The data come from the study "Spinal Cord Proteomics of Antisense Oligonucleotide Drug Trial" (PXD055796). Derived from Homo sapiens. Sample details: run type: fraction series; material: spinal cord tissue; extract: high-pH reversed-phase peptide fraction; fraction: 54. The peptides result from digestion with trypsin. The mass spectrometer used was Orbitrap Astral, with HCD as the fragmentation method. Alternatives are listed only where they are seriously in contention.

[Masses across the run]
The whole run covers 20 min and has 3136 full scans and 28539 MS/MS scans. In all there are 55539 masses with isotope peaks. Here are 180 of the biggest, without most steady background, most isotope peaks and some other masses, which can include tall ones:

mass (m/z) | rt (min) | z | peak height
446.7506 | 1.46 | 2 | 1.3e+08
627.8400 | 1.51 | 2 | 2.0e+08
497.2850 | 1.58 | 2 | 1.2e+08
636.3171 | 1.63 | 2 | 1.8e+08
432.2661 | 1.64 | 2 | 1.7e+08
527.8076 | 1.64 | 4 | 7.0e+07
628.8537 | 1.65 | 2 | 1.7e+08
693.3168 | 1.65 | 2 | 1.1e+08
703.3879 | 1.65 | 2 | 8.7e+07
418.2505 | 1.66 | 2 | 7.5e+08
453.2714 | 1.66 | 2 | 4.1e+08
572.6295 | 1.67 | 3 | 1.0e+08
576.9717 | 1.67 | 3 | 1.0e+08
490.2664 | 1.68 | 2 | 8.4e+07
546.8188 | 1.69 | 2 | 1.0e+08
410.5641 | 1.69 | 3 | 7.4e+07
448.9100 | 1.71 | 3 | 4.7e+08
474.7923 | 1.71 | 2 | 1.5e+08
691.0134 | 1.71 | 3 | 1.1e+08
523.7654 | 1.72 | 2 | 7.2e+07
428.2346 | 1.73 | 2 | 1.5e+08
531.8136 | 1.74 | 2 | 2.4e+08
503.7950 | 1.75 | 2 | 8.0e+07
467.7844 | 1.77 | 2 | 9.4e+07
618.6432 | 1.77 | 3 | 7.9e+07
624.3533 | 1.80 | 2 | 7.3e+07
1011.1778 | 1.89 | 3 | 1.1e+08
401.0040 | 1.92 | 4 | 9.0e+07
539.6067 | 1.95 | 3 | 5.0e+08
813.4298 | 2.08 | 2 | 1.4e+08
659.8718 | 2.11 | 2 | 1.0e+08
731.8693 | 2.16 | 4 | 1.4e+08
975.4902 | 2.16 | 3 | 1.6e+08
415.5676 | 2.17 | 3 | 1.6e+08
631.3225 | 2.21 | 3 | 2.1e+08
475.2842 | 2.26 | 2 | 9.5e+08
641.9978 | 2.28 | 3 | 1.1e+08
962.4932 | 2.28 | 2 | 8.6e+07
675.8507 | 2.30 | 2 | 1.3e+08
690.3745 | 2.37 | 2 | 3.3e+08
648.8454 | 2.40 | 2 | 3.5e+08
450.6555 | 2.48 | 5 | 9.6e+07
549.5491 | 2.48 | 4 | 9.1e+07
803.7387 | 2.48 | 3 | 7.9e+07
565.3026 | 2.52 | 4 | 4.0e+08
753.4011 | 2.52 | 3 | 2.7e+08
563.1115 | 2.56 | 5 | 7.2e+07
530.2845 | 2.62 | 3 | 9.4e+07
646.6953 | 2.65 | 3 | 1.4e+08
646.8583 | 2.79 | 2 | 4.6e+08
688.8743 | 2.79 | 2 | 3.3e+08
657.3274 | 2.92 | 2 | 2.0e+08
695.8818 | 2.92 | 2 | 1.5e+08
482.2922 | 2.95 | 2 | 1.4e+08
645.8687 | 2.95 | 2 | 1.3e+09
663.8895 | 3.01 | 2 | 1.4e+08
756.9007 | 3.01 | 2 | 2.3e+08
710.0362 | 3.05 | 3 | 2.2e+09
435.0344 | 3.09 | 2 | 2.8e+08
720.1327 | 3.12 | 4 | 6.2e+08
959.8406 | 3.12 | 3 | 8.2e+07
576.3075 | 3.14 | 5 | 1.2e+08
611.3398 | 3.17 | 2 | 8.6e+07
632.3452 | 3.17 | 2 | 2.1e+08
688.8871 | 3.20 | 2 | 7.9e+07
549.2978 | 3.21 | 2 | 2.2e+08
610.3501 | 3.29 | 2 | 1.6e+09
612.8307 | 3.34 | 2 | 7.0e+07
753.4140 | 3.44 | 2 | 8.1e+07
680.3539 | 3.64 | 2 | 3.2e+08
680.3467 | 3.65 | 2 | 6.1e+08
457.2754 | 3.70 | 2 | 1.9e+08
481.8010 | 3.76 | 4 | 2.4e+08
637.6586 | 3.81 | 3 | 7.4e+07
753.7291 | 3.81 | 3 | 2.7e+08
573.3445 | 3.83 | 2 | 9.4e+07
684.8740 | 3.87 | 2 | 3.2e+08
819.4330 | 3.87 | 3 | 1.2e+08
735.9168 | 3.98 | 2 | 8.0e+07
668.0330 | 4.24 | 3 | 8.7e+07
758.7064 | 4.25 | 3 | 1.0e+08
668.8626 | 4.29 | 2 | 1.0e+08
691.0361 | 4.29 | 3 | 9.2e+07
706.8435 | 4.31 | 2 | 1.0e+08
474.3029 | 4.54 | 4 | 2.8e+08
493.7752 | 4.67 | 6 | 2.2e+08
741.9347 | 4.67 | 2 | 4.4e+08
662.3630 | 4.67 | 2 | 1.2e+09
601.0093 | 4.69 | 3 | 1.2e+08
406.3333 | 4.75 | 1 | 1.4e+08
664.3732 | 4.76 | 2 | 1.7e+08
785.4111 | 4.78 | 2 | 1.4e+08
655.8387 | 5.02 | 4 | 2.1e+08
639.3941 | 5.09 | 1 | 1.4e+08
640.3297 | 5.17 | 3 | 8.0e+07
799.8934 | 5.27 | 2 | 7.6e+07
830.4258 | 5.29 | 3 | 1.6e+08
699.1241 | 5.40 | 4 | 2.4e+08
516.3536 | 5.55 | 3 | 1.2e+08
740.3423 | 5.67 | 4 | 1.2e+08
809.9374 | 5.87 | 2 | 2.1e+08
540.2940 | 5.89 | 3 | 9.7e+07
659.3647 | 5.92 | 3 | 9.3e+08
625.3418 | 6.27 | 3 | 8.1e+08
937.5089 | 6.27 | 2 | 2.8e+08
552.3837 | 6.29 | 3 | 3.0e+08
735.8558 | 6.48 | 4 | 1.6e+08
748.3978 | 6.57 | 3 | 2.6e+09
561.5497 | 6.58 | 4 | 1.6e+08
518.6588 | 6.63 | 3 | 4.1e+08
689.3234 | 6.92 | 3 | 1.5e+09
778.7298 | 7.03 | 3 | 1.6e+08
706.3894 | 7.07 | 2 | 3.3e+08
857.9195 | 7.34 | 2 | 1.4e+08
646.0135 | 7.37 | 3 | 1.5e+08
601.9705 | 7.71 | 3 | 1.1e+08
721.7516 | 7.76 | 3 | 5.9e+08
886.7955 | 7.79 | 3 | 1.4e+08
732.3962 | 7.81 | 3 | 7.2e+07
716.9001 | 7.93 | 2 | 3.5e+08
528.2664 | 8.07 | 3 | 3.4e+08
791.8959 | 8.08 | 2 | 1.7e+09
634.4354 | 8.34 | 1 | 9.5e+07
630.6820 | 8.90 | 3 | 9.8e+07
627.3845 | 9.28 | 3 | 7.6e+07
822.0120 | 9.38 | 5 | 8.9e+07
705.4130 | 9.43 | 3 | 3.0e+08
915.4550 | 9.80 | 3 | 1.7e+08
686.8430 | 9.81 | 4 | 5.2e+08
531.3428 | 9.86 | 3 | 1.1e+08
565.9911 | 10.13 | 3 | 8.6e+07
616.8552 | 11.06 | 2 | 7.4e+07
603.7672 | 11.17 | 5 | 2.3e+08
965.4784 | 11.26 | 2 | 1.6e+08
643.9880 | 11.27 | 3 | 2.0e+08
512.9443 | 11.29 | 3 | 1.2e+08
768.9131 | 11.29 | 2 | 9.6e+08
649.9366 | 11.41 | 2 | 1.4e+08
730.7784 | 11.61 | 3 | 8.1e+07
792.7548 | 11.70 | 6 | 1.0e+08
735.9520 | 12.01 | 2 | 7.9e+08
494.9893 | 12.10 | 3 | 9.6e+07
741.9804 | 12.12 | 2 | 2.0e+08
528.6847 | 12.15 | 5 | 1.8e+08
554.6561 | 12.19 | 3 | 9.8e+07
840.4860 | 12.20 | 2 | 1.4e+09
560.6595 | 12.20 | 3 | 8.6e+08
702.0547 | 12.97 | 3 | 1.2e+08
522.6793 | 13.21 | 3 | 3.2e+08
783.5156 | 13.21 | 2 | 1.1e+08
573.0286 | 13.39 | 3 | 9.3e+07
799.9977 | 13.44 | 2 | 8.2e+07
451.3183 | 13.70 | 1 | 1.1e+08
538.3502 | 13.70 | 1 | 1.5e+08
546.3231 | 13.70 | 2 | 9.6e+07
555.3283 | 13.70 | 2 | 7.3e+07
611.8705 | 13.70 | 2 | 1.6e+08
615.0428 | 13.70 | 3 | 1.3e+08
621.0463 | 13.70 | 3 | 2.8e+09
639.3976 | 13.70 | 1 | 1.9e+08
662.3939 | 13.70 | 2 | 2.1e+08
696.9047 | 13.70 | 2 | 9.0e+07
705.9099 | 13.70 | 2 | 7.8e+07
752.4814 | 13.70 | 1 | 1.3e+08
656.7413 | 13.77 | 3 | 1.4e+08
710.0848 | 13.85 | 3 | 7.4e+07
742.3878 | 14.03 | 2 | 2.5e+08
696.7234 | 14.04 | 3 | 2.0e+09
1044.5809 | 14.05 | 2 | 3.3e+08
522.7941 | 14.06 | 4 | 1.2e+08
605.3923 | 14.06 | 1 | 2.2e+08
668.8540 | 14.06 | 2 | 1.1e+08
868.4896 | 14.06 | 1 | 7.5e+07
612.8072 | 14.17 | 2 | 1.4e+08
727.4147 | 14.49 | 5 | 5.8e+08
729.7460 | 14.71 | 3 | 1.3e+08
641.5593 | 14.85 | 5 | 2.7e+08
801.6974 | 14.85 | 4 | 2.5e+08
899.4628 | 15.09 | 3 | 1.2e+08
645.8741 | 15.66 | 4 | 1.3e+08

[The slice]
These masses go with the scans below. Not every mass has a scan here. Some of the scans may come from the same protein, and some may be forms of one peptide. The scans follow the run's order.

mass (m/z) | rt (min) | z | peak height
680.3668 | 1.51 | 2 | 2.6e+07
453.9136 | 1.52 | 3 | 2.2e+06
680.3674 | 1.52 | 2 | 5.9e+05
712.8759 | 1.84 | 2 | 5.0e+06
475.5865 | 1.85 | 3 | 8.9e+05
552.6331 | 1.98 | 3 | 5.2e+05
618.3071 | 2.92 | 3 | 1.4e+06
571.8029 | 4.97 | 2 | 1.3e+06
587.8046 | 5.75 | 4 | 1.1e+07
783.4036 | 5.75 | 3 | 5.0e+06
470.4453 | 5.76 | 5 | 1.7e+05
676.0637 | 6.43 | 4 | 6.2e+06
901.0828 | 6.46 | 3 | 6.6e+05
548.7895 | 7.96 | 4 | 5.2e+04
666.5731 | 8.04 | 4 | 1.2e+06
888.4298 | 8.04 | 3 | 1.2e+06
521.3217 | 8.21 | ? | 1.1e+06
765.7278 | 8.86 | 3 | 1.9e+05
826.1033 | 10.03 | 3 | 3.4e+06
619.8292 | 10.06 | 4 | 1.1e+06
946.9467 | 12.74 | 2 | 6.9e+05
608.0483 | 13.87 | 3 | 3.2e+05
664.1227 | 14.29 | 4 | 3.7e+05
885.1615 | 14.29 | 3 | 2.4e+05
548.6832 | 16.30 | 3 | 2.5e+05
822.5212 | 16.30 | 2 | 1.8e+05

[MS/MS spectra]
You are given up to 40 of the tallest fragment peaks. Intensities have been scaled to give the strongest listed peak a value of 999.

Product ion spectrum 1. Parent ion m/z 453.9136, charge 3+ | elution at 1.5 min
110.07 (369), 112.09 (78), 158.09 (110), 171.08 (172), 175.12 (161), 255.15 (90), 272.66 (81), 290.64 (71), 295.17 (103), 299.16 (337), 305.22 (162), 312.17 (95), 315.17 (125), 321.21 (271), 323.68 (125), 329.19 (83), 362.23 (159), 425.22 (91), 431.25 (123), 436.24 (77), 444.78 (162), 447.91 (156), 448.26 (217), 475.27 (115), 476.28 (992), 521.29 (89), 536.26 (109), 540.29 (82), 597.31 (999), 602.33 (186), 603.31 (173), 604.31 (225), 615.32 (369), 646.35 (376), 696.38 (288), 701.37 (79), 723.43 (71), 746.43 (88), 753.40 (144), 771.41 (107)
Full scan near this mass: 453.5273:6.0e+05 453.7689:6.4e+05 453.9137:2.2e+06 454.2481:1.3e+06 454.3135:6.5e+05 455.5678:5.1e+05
Candidates, best first:
1. [TMTpro]-GNP[Oxidation]GVGTQGPR	fairly high
Protein: Collagen alpha-1(XIV) chain (COL14A1, Q05707)
Interpreted peaks: immonium R-NH3 (112.09); y1-NH3 (158.09); int. P[Oxidation]G (171.08); y1 (175.12); y2-NH3 (255.15); y6-H2O++ (299.16); intact tag (305.22); y3-NH3 (312.17); int. GVGT (315.17); y3 (329.19); b1 (362.23); precursor-H2O+++ (447.91); b2 (476.28); y5-H2O (540.29); y6-H2O (597.31); y6 (615.32); b4 (646.35); y7-H2O (696.38); y8-H2O (753.40); y8 (771.41)

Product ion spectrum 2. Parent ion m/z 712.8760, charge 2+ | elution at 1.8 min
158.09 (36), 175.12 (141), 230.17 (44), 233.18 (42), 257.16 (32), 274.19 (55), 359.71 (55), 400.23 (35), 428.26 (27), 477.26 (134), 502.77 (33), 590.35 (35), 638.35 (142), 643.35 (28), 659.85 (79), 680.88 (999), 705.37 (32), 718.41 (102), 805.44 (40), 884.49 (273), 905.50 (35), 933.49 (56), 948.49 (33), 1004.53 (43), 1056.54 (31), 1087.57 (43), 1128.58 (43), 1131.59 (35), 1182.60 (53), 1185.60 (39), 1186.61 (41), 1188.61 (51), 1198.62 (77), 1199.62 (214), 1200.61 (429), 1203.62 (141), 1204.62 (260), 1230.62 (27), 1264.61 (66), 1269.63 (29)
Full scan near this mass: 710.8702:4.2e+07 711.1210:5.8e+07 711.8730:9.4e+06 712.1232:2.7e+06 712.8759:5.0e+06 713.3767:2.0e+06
Candidates, best first:
1. [TMTpro]-GDLQSQAM[Oxidation]VR	high
Protein: Collagen alpha-1(XIV) chain (COL14A1, Q05707)
Interpreted peaks: y1-NH3 (158.09); y1 (175.12); y2-NH3 (257.16); y2 (274.19); y4-CH4SO (428.26); b2 (477.26); b3 (590.35); y6-CH4SO (643.35); precursor-CH4SO++ (680.88); b4 (718.41); b5 (805.44); y8-CH4SO (884.49); a6 (905.50); b6 (933.49); y8 (948.49); b7 (1004.53); b8-CH4SO (1087.57)

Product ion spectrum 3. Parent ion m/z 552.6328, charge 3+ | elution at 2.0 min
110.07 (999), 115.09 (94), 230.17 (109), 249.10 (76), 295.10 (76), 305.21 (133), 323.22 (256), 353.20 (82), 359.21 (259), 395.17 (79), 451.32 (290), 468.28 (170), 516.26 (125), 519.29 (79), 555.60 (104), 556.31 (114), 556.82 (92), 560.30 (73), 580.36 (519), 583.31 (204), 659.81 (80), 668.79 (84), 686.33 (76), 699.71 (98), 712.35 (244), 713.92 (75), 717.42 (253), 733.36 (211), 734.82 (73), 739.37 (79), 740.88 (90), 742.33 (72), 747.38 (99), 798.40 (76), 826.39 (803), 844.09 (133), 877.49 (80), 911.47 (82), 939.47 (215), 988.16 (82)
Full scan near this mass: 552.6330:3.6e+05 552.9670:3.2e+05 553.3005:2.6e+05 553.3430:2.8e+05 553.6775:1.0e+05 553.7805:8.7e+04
Candidates, best first:
1. [TMTpro]-YDENLHEK[TMTpro]	high
Protein: Intermembrane lipid transfer protein VPS13D (VPS13D, Q5THJ4)
Interpreted peaks: immonium H (110.07); intact tag (305.21); y3++ (359.21); y1 (451.32); b1 (468.28); y2 (580.36); b2 (583.31); b3 (712.35); y3 (717.42); a4 (798.40); b4 (826.39); a5 (911.47); b5 (939.47)

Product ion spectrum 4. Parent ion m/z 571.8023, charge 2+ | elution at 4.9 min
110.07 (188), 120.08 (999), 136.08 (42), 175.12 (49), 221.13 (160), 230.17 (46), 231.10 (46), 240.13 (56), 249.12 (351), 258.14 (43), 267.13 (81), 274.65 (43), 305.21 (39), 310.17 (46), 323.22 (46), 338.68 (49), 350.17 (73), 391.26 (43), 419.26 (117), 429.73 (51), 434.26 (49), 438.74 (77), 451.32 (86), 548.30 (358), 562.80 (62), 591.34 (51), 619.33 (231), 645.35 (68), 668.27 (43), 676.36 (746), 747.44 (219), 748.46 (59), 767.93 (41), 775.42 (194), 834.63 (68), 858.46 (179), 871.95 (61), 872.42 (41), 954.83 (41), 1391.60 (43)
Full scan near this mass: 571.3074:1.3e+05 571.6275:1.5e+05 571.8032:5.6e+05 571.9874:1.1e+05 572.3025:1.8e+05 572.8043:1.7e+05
Candidates, best first:
1. [TMTpro]-NEAGVTFT	high
Protein: Glutamate dehydrogenase 1, mitochondrial (GLUD1, P00367)
Interpreted peaks: immonium F (120.08); int. GVT-H2O (240.13); y2-H2O (249.12); int. GVT (258.14); y2 (267.13); intact tag (305.21); y3-H2O (350.17); a1 (391.26); b1 (419.26); b2 (548.30); precursor-H2O++ (562.80); a3 (591.34); b3 (619.33); b4 (676.36); b5 (775.42); b6-H2O (858.46)

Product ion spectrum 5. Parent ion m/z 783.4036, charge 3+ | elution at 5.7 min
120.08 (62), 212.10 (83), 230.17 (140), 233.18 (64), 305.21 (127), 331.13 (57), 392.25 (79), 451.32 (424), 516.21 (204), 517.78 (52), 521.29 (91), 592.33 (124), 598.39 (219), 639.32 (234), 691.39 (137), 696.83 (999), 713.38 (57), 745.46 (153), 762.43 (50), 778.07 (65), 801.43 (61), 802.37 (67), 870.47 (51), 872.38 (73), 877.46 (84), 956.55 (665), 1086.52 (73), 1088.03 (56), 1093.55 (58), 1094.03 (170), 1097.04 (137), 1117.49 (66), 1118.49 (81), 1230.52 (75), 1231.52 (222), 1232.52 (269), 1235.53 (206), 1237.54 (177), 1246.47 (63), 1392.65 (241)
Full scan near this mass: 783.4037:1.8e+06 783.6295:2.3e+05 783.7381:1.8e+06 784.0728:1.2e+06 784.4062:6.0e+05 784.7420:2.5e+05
Candidates, best first:
1. [TMTpro]-SEAVADREDDPNFFK[TMTpro]	high
Protein: Glutamate dehydrogenase 1, mitochondrial (GLUD1, P00367)
Interpreted peaks: immonium F (120.08); int. PN (212.10); intact tag (305.21); b1 (392.25); y1 (451.32); int. DRED (516.21); b2 (521.29); b3 (592.33); y2 (598.39); b9++ (639.32); b4 (691.39); b10++ (696.83); y3 (745.46); b5 (762.43); b12++ (802.37); b6 (877.46); y5 (956.55); b10 (1392.65)

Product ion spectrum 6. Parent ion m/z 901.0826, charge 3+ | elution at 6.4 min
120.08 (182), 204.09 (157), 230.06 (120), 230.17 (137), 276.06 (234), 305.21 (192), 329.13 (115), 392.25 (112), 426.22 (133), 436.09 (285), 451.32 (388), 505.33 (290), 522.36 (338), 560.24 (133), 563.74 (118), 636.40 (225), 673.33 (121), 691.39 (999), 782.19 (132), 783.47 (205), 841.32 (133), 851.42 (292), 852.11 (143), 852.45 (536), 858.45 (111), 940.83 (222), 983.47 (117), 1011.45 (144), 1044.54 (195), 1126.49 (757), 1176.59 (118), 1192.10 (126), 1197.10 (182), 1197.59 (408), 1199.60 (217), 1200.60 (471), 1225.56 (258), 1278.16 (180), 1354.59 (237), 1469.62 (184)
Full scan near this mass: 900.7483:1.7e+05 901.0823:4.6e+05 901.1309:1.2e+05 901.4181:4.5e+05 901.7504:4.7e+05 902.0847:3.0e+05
Candidates, best first:
1. [TMTpro]-SLGEC[Carbamidomethyl]C[Carbamidomethyl]DVEDSTTC[Carbamidomethyl]FNAK[TMTpro]	high
Protein: Vitamin D-binding protein (GC, P02774)
Interpreted peaks: immonium F (120.08); int. C[Carbamidomethyl]D (276.06); intact tag (305.21); b1 (392.25); int. C[Carbamidomethyl]C[Carbamidomethyl]D (436.09); y1 (451.32); b2 (505.33); y2 (522.36); y3 (636.40); b4 (691.39); y4 (783.47); b5 (851.42); b6 (1011.45); y6 (1044.54); b7 (1126.49); b8 (1225.56); b9 (1354.59); b10 (1469.62)

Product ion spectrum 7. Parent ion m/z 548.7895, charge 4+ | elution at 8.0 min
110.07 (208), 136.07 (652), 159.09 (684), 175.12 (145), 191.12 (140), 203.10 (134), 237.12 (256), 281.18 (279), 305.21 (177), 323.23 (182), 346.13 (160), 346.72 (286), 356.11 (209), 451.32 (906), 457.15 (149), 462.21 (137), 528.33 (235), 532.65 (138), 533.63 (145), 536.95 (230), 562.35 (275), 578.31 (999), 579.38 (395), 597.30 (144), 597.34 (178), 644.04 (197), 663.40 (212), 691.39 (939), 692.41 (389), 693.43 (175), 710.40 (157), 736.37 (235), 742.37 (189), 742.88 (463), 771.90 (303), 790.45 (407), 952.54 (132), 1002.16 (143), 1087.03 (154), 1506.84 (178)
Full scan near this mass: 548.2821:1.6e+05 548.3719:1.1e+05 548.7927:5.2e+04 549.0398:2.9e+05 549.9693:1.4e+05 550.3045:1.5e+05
Candidates, best first:
1. [TMTpro]-ESGLVYTEDEWQK[TMTpro]	fairly high
Protein: OTU domain-containing protein 7B (OTUD7B, Q6GQQ9)
Interpreted peaks: immonium Y (136.07); immonium W (159.09); intact tag (305.21); int. TED (346.13); y1 (451.32); y2-NH3 (562.35); b3 (578.31); y2 (579.38); b4 (691.39); y9-H2O++ (742.37); b5 (790.45)

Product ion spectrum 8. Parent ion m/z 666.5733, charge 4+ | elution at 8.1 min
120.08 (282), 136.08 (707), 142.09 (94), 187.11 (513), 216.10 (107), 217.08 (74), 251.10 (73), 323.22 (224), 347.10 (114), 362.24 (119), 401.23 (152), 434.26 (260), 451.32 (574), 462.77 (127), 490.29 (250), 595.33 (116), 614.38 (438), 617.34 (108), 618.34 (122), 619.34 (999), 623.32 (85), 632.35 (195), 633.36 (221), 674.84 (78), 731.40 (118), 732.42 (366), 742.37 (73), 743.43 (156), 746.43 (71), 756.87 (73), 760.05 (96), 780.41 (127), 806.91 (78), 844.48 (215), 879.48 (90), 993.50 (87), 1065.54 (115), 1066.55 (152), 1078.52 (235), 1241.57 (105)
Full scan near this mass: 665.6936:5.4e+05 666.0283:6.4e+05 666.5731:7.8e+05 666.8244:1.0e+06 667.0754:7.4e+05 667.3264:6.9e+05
Candidates, best first:
1. [TMTpro]-GQELC[Carbamidomethyl]ADYSENTFTEYK[TMTpro]	high
Protein: Vitamin D-binding protein (GC, P02774)
Interpreted peaks: immonium F (120.08); immonium Y (136.08); int. NT (216.10); int. SE (217.08); int. YS (251.10); int. C[Carbamidomethyl]AD (347.10); b1 (362.24); y1 (451.32); b2 (490.29); y2 (614.38); b3 (619.34); b4 (732.42); y3 (743.43); y4 (844.48); b7 (1078.52); b8 (1241.57)

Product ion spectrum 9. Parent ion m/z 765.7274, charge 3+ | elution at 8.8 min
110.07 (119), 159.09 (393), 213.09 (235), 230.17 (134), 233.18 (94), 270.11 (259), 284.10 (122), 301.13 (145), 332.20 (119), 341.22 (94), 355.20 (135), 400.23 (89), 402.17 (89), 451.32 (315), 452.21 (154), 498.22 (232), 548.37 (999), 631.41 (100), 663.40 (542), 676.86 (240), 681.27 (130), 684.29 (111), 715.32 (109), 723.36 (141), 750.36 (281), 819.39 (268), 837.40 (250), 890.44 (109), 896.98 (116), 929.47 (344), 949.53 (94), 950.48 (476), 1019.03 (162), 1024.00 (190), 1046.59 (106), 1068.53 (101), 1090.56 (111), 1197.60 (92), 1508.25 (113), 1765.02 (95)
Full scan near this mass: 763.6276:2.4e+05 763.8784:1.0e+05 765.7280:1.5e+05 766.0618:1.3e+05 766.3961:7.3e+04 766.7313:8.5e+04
Candidates, best first:
1. [TMTpro]-GESDGSIWNPDGIDPK[TMTpro]	fairly high
Protein: Glutamate dehydrogenase 1, mitochondrial (GLUD1, P00367) (or a close relative)
Interpreted peaks: immonium W (159.09); int. PD (213.09); int. PDG (270.11); y3++ (332.20); y1 (451.32); int. PDGID (498.22); y2 (548.37); y3 (663.40); b5 (750.36); b6-H2O (819.39); b6 (837.40); b7 (950.48)

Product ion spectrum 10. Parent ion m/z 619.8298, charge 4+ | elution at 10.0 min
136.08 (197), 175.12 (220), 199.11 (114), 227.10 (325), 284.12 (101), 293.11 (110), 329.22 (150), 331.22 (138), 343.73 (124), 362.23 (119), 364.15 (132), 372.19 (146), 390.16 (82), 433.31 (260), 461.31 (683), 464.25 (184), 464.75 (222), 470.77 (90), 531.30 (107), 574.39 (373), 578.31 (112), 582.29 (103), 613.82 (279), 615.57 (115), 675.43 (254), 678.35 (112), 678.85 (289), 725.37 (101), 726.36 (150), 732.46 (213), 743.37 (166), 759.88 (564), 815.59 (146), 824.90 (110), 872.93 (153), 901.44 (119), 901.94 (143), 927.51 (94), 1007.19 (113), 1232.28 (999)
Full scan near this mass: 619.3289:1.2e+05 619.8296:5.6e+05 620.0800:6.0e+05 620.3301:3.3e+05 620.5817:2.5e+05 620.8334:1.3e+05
Candidates, best first:
1. [TMTpro]-GVLTGPEYEALDALPDAERR	high
Protein: Nucleolar protein 3 (NOL3, O60936)
Interpreted peaks: immonium Y (136.08); y1 (175.12); int. PE-CO (199.11); int. PE (227.10); int. GPE (284.12); int. EY (293.11); y2 (331.22); b1 (362.23); int. YEA (364.15); y6++ (372.19); int. PEY (390.16); a2 (433.31); b2 (461.31); y8++ (464.25); y4 (531.30); b3 (574.39); y10++ (578.31); y15+++ (582.29); y11++ (613.82); precursor-NH3++++ (615.57); b4 (675.43); y12++ (678.35); y6-H2O (725.37); y6-NH3 (726.36); b5 (732.46); y6 (743.37); y13++ (759.88); y15++ (872.93); y16++ (901.44); y16++ iso1 (901.94); y8 (927.51)

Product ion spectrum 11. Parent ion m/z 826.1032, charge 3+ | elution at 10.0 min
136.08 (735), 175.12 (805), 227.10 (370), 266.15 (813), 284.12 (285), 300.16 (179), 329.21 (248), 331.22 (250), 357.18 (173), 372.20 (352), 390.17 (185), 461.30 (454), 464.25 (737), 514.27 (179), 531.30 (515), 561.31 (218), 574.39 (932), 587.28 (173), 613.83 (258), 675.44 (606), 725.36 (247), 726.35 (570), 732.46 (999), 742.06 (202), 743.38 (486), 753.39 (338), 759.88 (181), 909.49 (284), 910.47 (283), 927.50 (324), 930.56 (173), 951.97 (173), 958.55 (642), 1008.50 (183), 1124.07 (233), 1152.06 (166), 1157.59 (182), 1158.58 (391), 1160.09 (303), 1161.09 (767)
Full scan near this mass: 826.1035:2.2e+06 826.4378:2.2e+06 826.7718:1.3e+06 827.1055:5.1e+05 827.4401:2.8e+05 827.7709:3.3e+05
Same neutral mass as scan 10, in a different charge state and at about the same time. Shared peaks include that scan's y2, y4, y6, y6++, y8, y8++, y11++ and y13++.
Candidates, best first:
1. [TMTpro]-GVLTGPEYEALDALPDAERR	high
Protein: Nucleolar protein 3 (NOL3, O60936)
Interpreted peaks: immonium Y (136.08); y1 (175.12); int. PE (227.10); y4++ (266.15); int. GPE (284.12); y2 (331.22); y6++ (372.20); int. PEY (390.17); b2 (461.30); y8++ (464.25); y4-NH3 (514.27); y4 (531.30); b3 (574.39); y11++ (613.83); b4 (675.44); y6-H2O (725.36); y6-NH3 (726.35); b5 (732.46); y6 (743.38); y13++ (759.88); y8-H2O (909.49); y8-NH3 (910.47); y8 (927.50); a7 (930.56); y17++ (951.97); b7 (958.55); y18++ (1008.50)

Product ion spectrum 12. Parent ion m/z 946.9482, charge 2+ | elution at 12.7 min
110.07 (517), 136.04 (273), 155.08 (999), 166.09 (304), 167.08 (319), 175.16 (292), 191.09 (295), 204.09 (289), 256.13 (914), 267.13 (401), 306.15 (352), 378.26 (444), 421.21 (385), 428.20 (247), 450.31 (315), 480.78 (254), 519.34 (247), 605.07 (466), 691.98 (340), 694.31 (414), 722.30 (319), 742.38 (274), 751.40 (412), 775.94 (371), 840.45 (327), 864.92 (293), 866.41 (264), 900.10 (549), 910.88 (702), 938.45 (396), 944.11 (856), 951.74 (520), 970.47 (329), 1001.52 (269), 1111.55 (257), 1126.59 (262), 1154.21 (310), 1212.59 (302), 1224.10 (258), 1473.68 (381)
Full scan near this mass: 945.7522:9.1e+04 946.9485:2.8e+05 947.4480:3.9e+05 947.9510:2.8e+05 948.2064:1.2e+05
Candidates, best first:
1. [TMTpro]-DFSSVEGVSMEPGTF	medium
Protein: Collagen alpha-1(XIV) chain (COL14A1, Q05707), if the peptide is right
Interpreted peaks: y1 (166.09); y2 (267.13); y3-H2O (306.15); y4 (421.21); b5 (840.45); precursor-NH3++ (938.45); b9 (1212.59); y14 (1473.68)

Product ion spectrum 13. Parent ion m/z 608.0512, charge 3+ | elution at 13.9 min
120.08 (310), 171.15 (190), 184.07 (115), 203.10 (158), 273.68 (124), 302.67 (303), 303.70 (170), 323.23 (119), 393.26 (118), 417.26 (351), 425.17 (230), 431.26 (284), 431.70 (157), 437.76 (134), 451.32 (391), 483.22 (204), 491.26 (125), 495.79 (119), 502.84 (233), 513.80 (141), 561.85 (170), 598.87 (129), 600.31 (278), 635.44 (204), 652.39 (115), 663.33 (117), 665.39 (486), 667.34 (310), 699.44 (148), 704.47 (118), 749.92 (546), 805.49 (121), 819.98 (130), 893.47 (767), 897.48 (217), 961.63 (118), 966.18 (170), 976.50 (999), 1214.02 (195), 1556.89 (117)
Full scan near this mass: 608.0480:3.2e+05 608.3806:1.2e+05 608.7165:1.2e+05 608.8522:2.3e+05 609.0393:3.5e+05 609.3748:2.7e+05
Candidates, best first:
1. [TMTpro]-FVNPVQVVLAK[TMTpro]	fairly high
Protein: Intermembrane lipid transfer protein VPS13D (VPS13D, Q5THJ4)
Interpreted peaks: immonium F (120.08); y1 (451.32); y3 (635.44); b3 (665.39); y6 (961.63)

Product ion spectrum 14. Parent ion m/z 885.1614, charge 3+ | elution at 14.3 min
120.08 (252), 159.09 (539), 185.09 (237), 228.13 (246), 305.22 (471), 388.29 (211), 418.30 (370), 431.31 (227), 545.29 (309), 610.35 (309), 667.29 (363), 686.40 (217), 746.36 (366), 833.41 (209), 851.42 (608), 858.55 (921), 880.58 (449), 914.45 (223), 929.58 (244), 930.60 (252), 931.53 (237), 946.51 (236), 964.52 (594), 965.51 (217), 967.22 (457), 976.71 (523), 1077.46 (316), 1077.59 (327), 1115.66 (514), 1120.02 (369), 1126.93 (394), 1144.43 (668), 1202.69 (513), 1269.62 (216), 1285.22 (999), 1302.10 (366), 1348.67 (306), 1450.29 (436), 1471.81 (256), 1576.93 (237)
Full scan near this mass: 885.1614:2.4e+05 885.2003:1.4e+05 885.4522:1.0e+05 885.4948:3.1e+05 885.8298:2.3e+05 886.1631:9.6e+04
Candidates, best first:
1. [TMTpro]-WTDGSIINFISWAPGK[TMTpro]PR	fairly high
Protein: C-type mannose receptor 2 (MRC2, Q9UBG0)
Interpreted peaks: immonium F (120.08); immonium W (159.09); intact tag (305.22); b5-H2O (833.41); b5 (851.42); y5 (858.55); y6 (929.58); b6-H2O (946.51); b6 (964.52); b7 (1077.59); y7 (1115.66); y8 (1202.69)

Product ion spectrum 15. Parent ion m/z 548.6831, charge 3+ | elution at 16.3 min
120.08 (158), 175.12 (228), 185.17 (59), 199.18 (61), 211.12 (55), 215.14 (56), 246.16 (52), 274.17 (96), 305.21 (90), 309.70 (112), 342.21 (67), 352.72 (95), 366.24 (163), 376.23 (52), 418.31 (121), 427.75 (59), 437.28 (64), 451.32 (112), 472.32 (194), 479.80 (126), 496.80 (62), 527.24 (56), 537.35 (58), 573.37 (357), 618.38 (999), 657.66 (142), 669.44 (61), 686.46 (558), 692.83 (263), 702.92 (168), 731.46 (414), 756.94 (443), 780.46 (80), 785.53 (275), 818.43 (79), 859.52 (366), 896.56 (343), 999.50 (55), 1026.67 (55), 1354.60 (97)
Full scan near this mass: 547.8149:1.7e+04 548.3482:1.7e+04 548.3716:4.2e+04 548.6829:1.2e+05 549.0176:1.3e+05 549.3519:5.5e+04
Candidates, best first:
1. [TMTpro]-LEALQVLTLLAR	high
Protein: HEAT repeat-containing protein 6 (HEATR6, Q6AI08)
Interpreted peaks: y1 (175.12); int. LT (215.14); y2 (246.16); intact tag (305.21); y3-NH3 (342.21); y4 (472.32); y5 (573.37); b3 (618.38); y6-NH3 (669.44); y6 (686.46); b4 (731.46); y7 (785.53); b5 (859.52); y8-NH3 (896.56); y9 (1026.67)

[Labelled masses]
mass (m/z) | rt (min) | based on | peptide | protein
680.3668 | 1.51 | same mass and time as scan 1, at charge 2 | [TMTpro]-GNP[Oxidation]GVGTQGPR | COL14A1
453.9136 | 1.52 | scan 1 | [TMTpro]-GNP[Oxidation]GVGTQGPR | COL14A1
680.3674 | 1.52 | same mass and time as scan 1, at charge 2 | [TMTpro]-GNP[Oxidation]GVGTQGPR | COL14A1
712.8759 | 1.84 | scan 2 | [TMTpro]-GDLQSQAM[Oxidation]VR | COL14A1
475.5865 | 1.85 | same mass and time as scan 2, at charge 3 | [TMTpro]-GDLQSQAM[Oxidation]VR | COL14A1
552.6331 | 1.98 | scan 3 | [TMTpro]-YDENLHEK[TMTpro] | VPS13D
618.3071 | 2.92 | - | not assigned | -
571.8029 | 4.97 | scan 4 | [TMTpro]-NEAGVTFT | GLUD1
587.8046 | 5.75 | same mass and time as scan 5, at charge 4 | [TMTpro]-SEAVADREDDPNFFK[TMTpro] | GLUD1
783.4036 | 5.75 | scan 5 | [TMTpro]-SEAVADREDDPNFFK[TMTpro] | GLUD1
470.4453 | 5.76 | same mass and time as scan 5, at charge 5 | [TMTpro]-SEAVADREDDPNFFK[TMTpro] | GLUD1
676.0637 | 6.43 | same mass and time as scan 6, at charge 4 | [TMTpro]-SLGEC[Carbamidomethyl]C[Carbamidomethyl]DVEDSTTC[Carbamidomethyl]FNAK[TMTpro] | GC
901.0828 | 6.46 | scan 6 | [TMTpro]-SLGEC[Carbamidomethyl]C[Carbamidomethyl]DVEDSTTC[Carbamidomethyl]FNAK[TMTpro] | GC
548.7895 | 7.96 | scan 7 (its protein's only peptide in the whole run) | [TMTpro]-ESGLVYTEDEWQK[TMTpro] | OTUD7B (rests on one peptide)
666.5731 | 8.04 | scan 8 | [TMTpro]-GQELC[Carbamidomethyl]ADYSENTFTEYK[TMTpro] | GC
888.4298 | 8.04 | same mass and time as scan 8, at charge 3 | [TMTpro]-GQELC[Carbamidomethyl]ADYSENTFTEYK[TMTpro] | GC
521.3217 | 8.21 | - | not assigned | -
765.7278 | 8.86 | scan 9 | [TMTpro]-GESDGSIWNPDGIDPK[TMTpro] | GLUD1 (or a close relative)
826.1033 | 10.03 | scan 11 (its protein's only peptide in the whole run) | [TMTpro]-GVLTGPEYEALDALPDAERR | NOL3 (rests on one peptide)
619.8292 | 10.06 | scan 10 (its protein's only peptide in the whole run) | [TMTpro]-GVLTGPEYEALDALPDAERR | NOL3 (rests on one peptide)
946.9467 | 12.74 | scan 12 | [TMTpro]-DFSSVEGVSMEPGTF (uncertain) | COL14A1, if the peptide is right
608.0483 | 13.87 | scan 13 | [TMTpro]-FVNPVQVVLAK[TMTpro] | VPS13D
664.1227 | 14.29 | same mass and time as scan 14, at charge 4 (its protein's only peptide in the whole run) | [TMTpro]-WTDGSIINFISWAPGK[TMTpro]PR | MRC2 (rests on one peptide)
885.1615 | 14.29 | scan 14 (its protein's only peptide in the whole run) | [TMTpro]-WTDGSIINFISWAPGK[TMTpro]PR | MRC2 (rests on one peptide)
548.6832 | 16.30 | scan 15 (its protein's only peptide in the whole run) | [TMTpro]-LEALQVLTLLAR | HEATR6 (rests on one peptide)
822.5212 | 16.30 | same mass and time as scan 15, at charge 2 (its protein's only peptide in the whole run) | [TMTpro]-LEALQVLTLLAR | HEATR6 (rests on one peptide)

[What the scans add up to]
- Scans 1 and 2: 2 peptides of Collagen alpha-1(XIV) chain (COL14A1, Q05707). These scans cover residues 1608-1617 and 1702-1712 of its 1796 residues. Scan 12 may belong here too.
- Scans 3 and 13: 2 peptides of Intermembrane lipid transfer protein VPS13D (VPS13D, Q5THJ4). These scans cover residues 1529-1539 and 3965-3972 of its 4388 residues.
- Scans 4, 5 and 9: 3 peptides of Glutamate dehydrogenase 1, mitochondrial (GLUD1, P00367). These scans cover residues 54-68, 331-346 and 551-558 of its 558 residues. 1 of the peptides could also come from a close relative.
- Scans 6 and 8: 2 peptides of Vitamin D-binding protein (GC, P02774). These scans cover residues 371-388 and 403-419 of its 474 residues.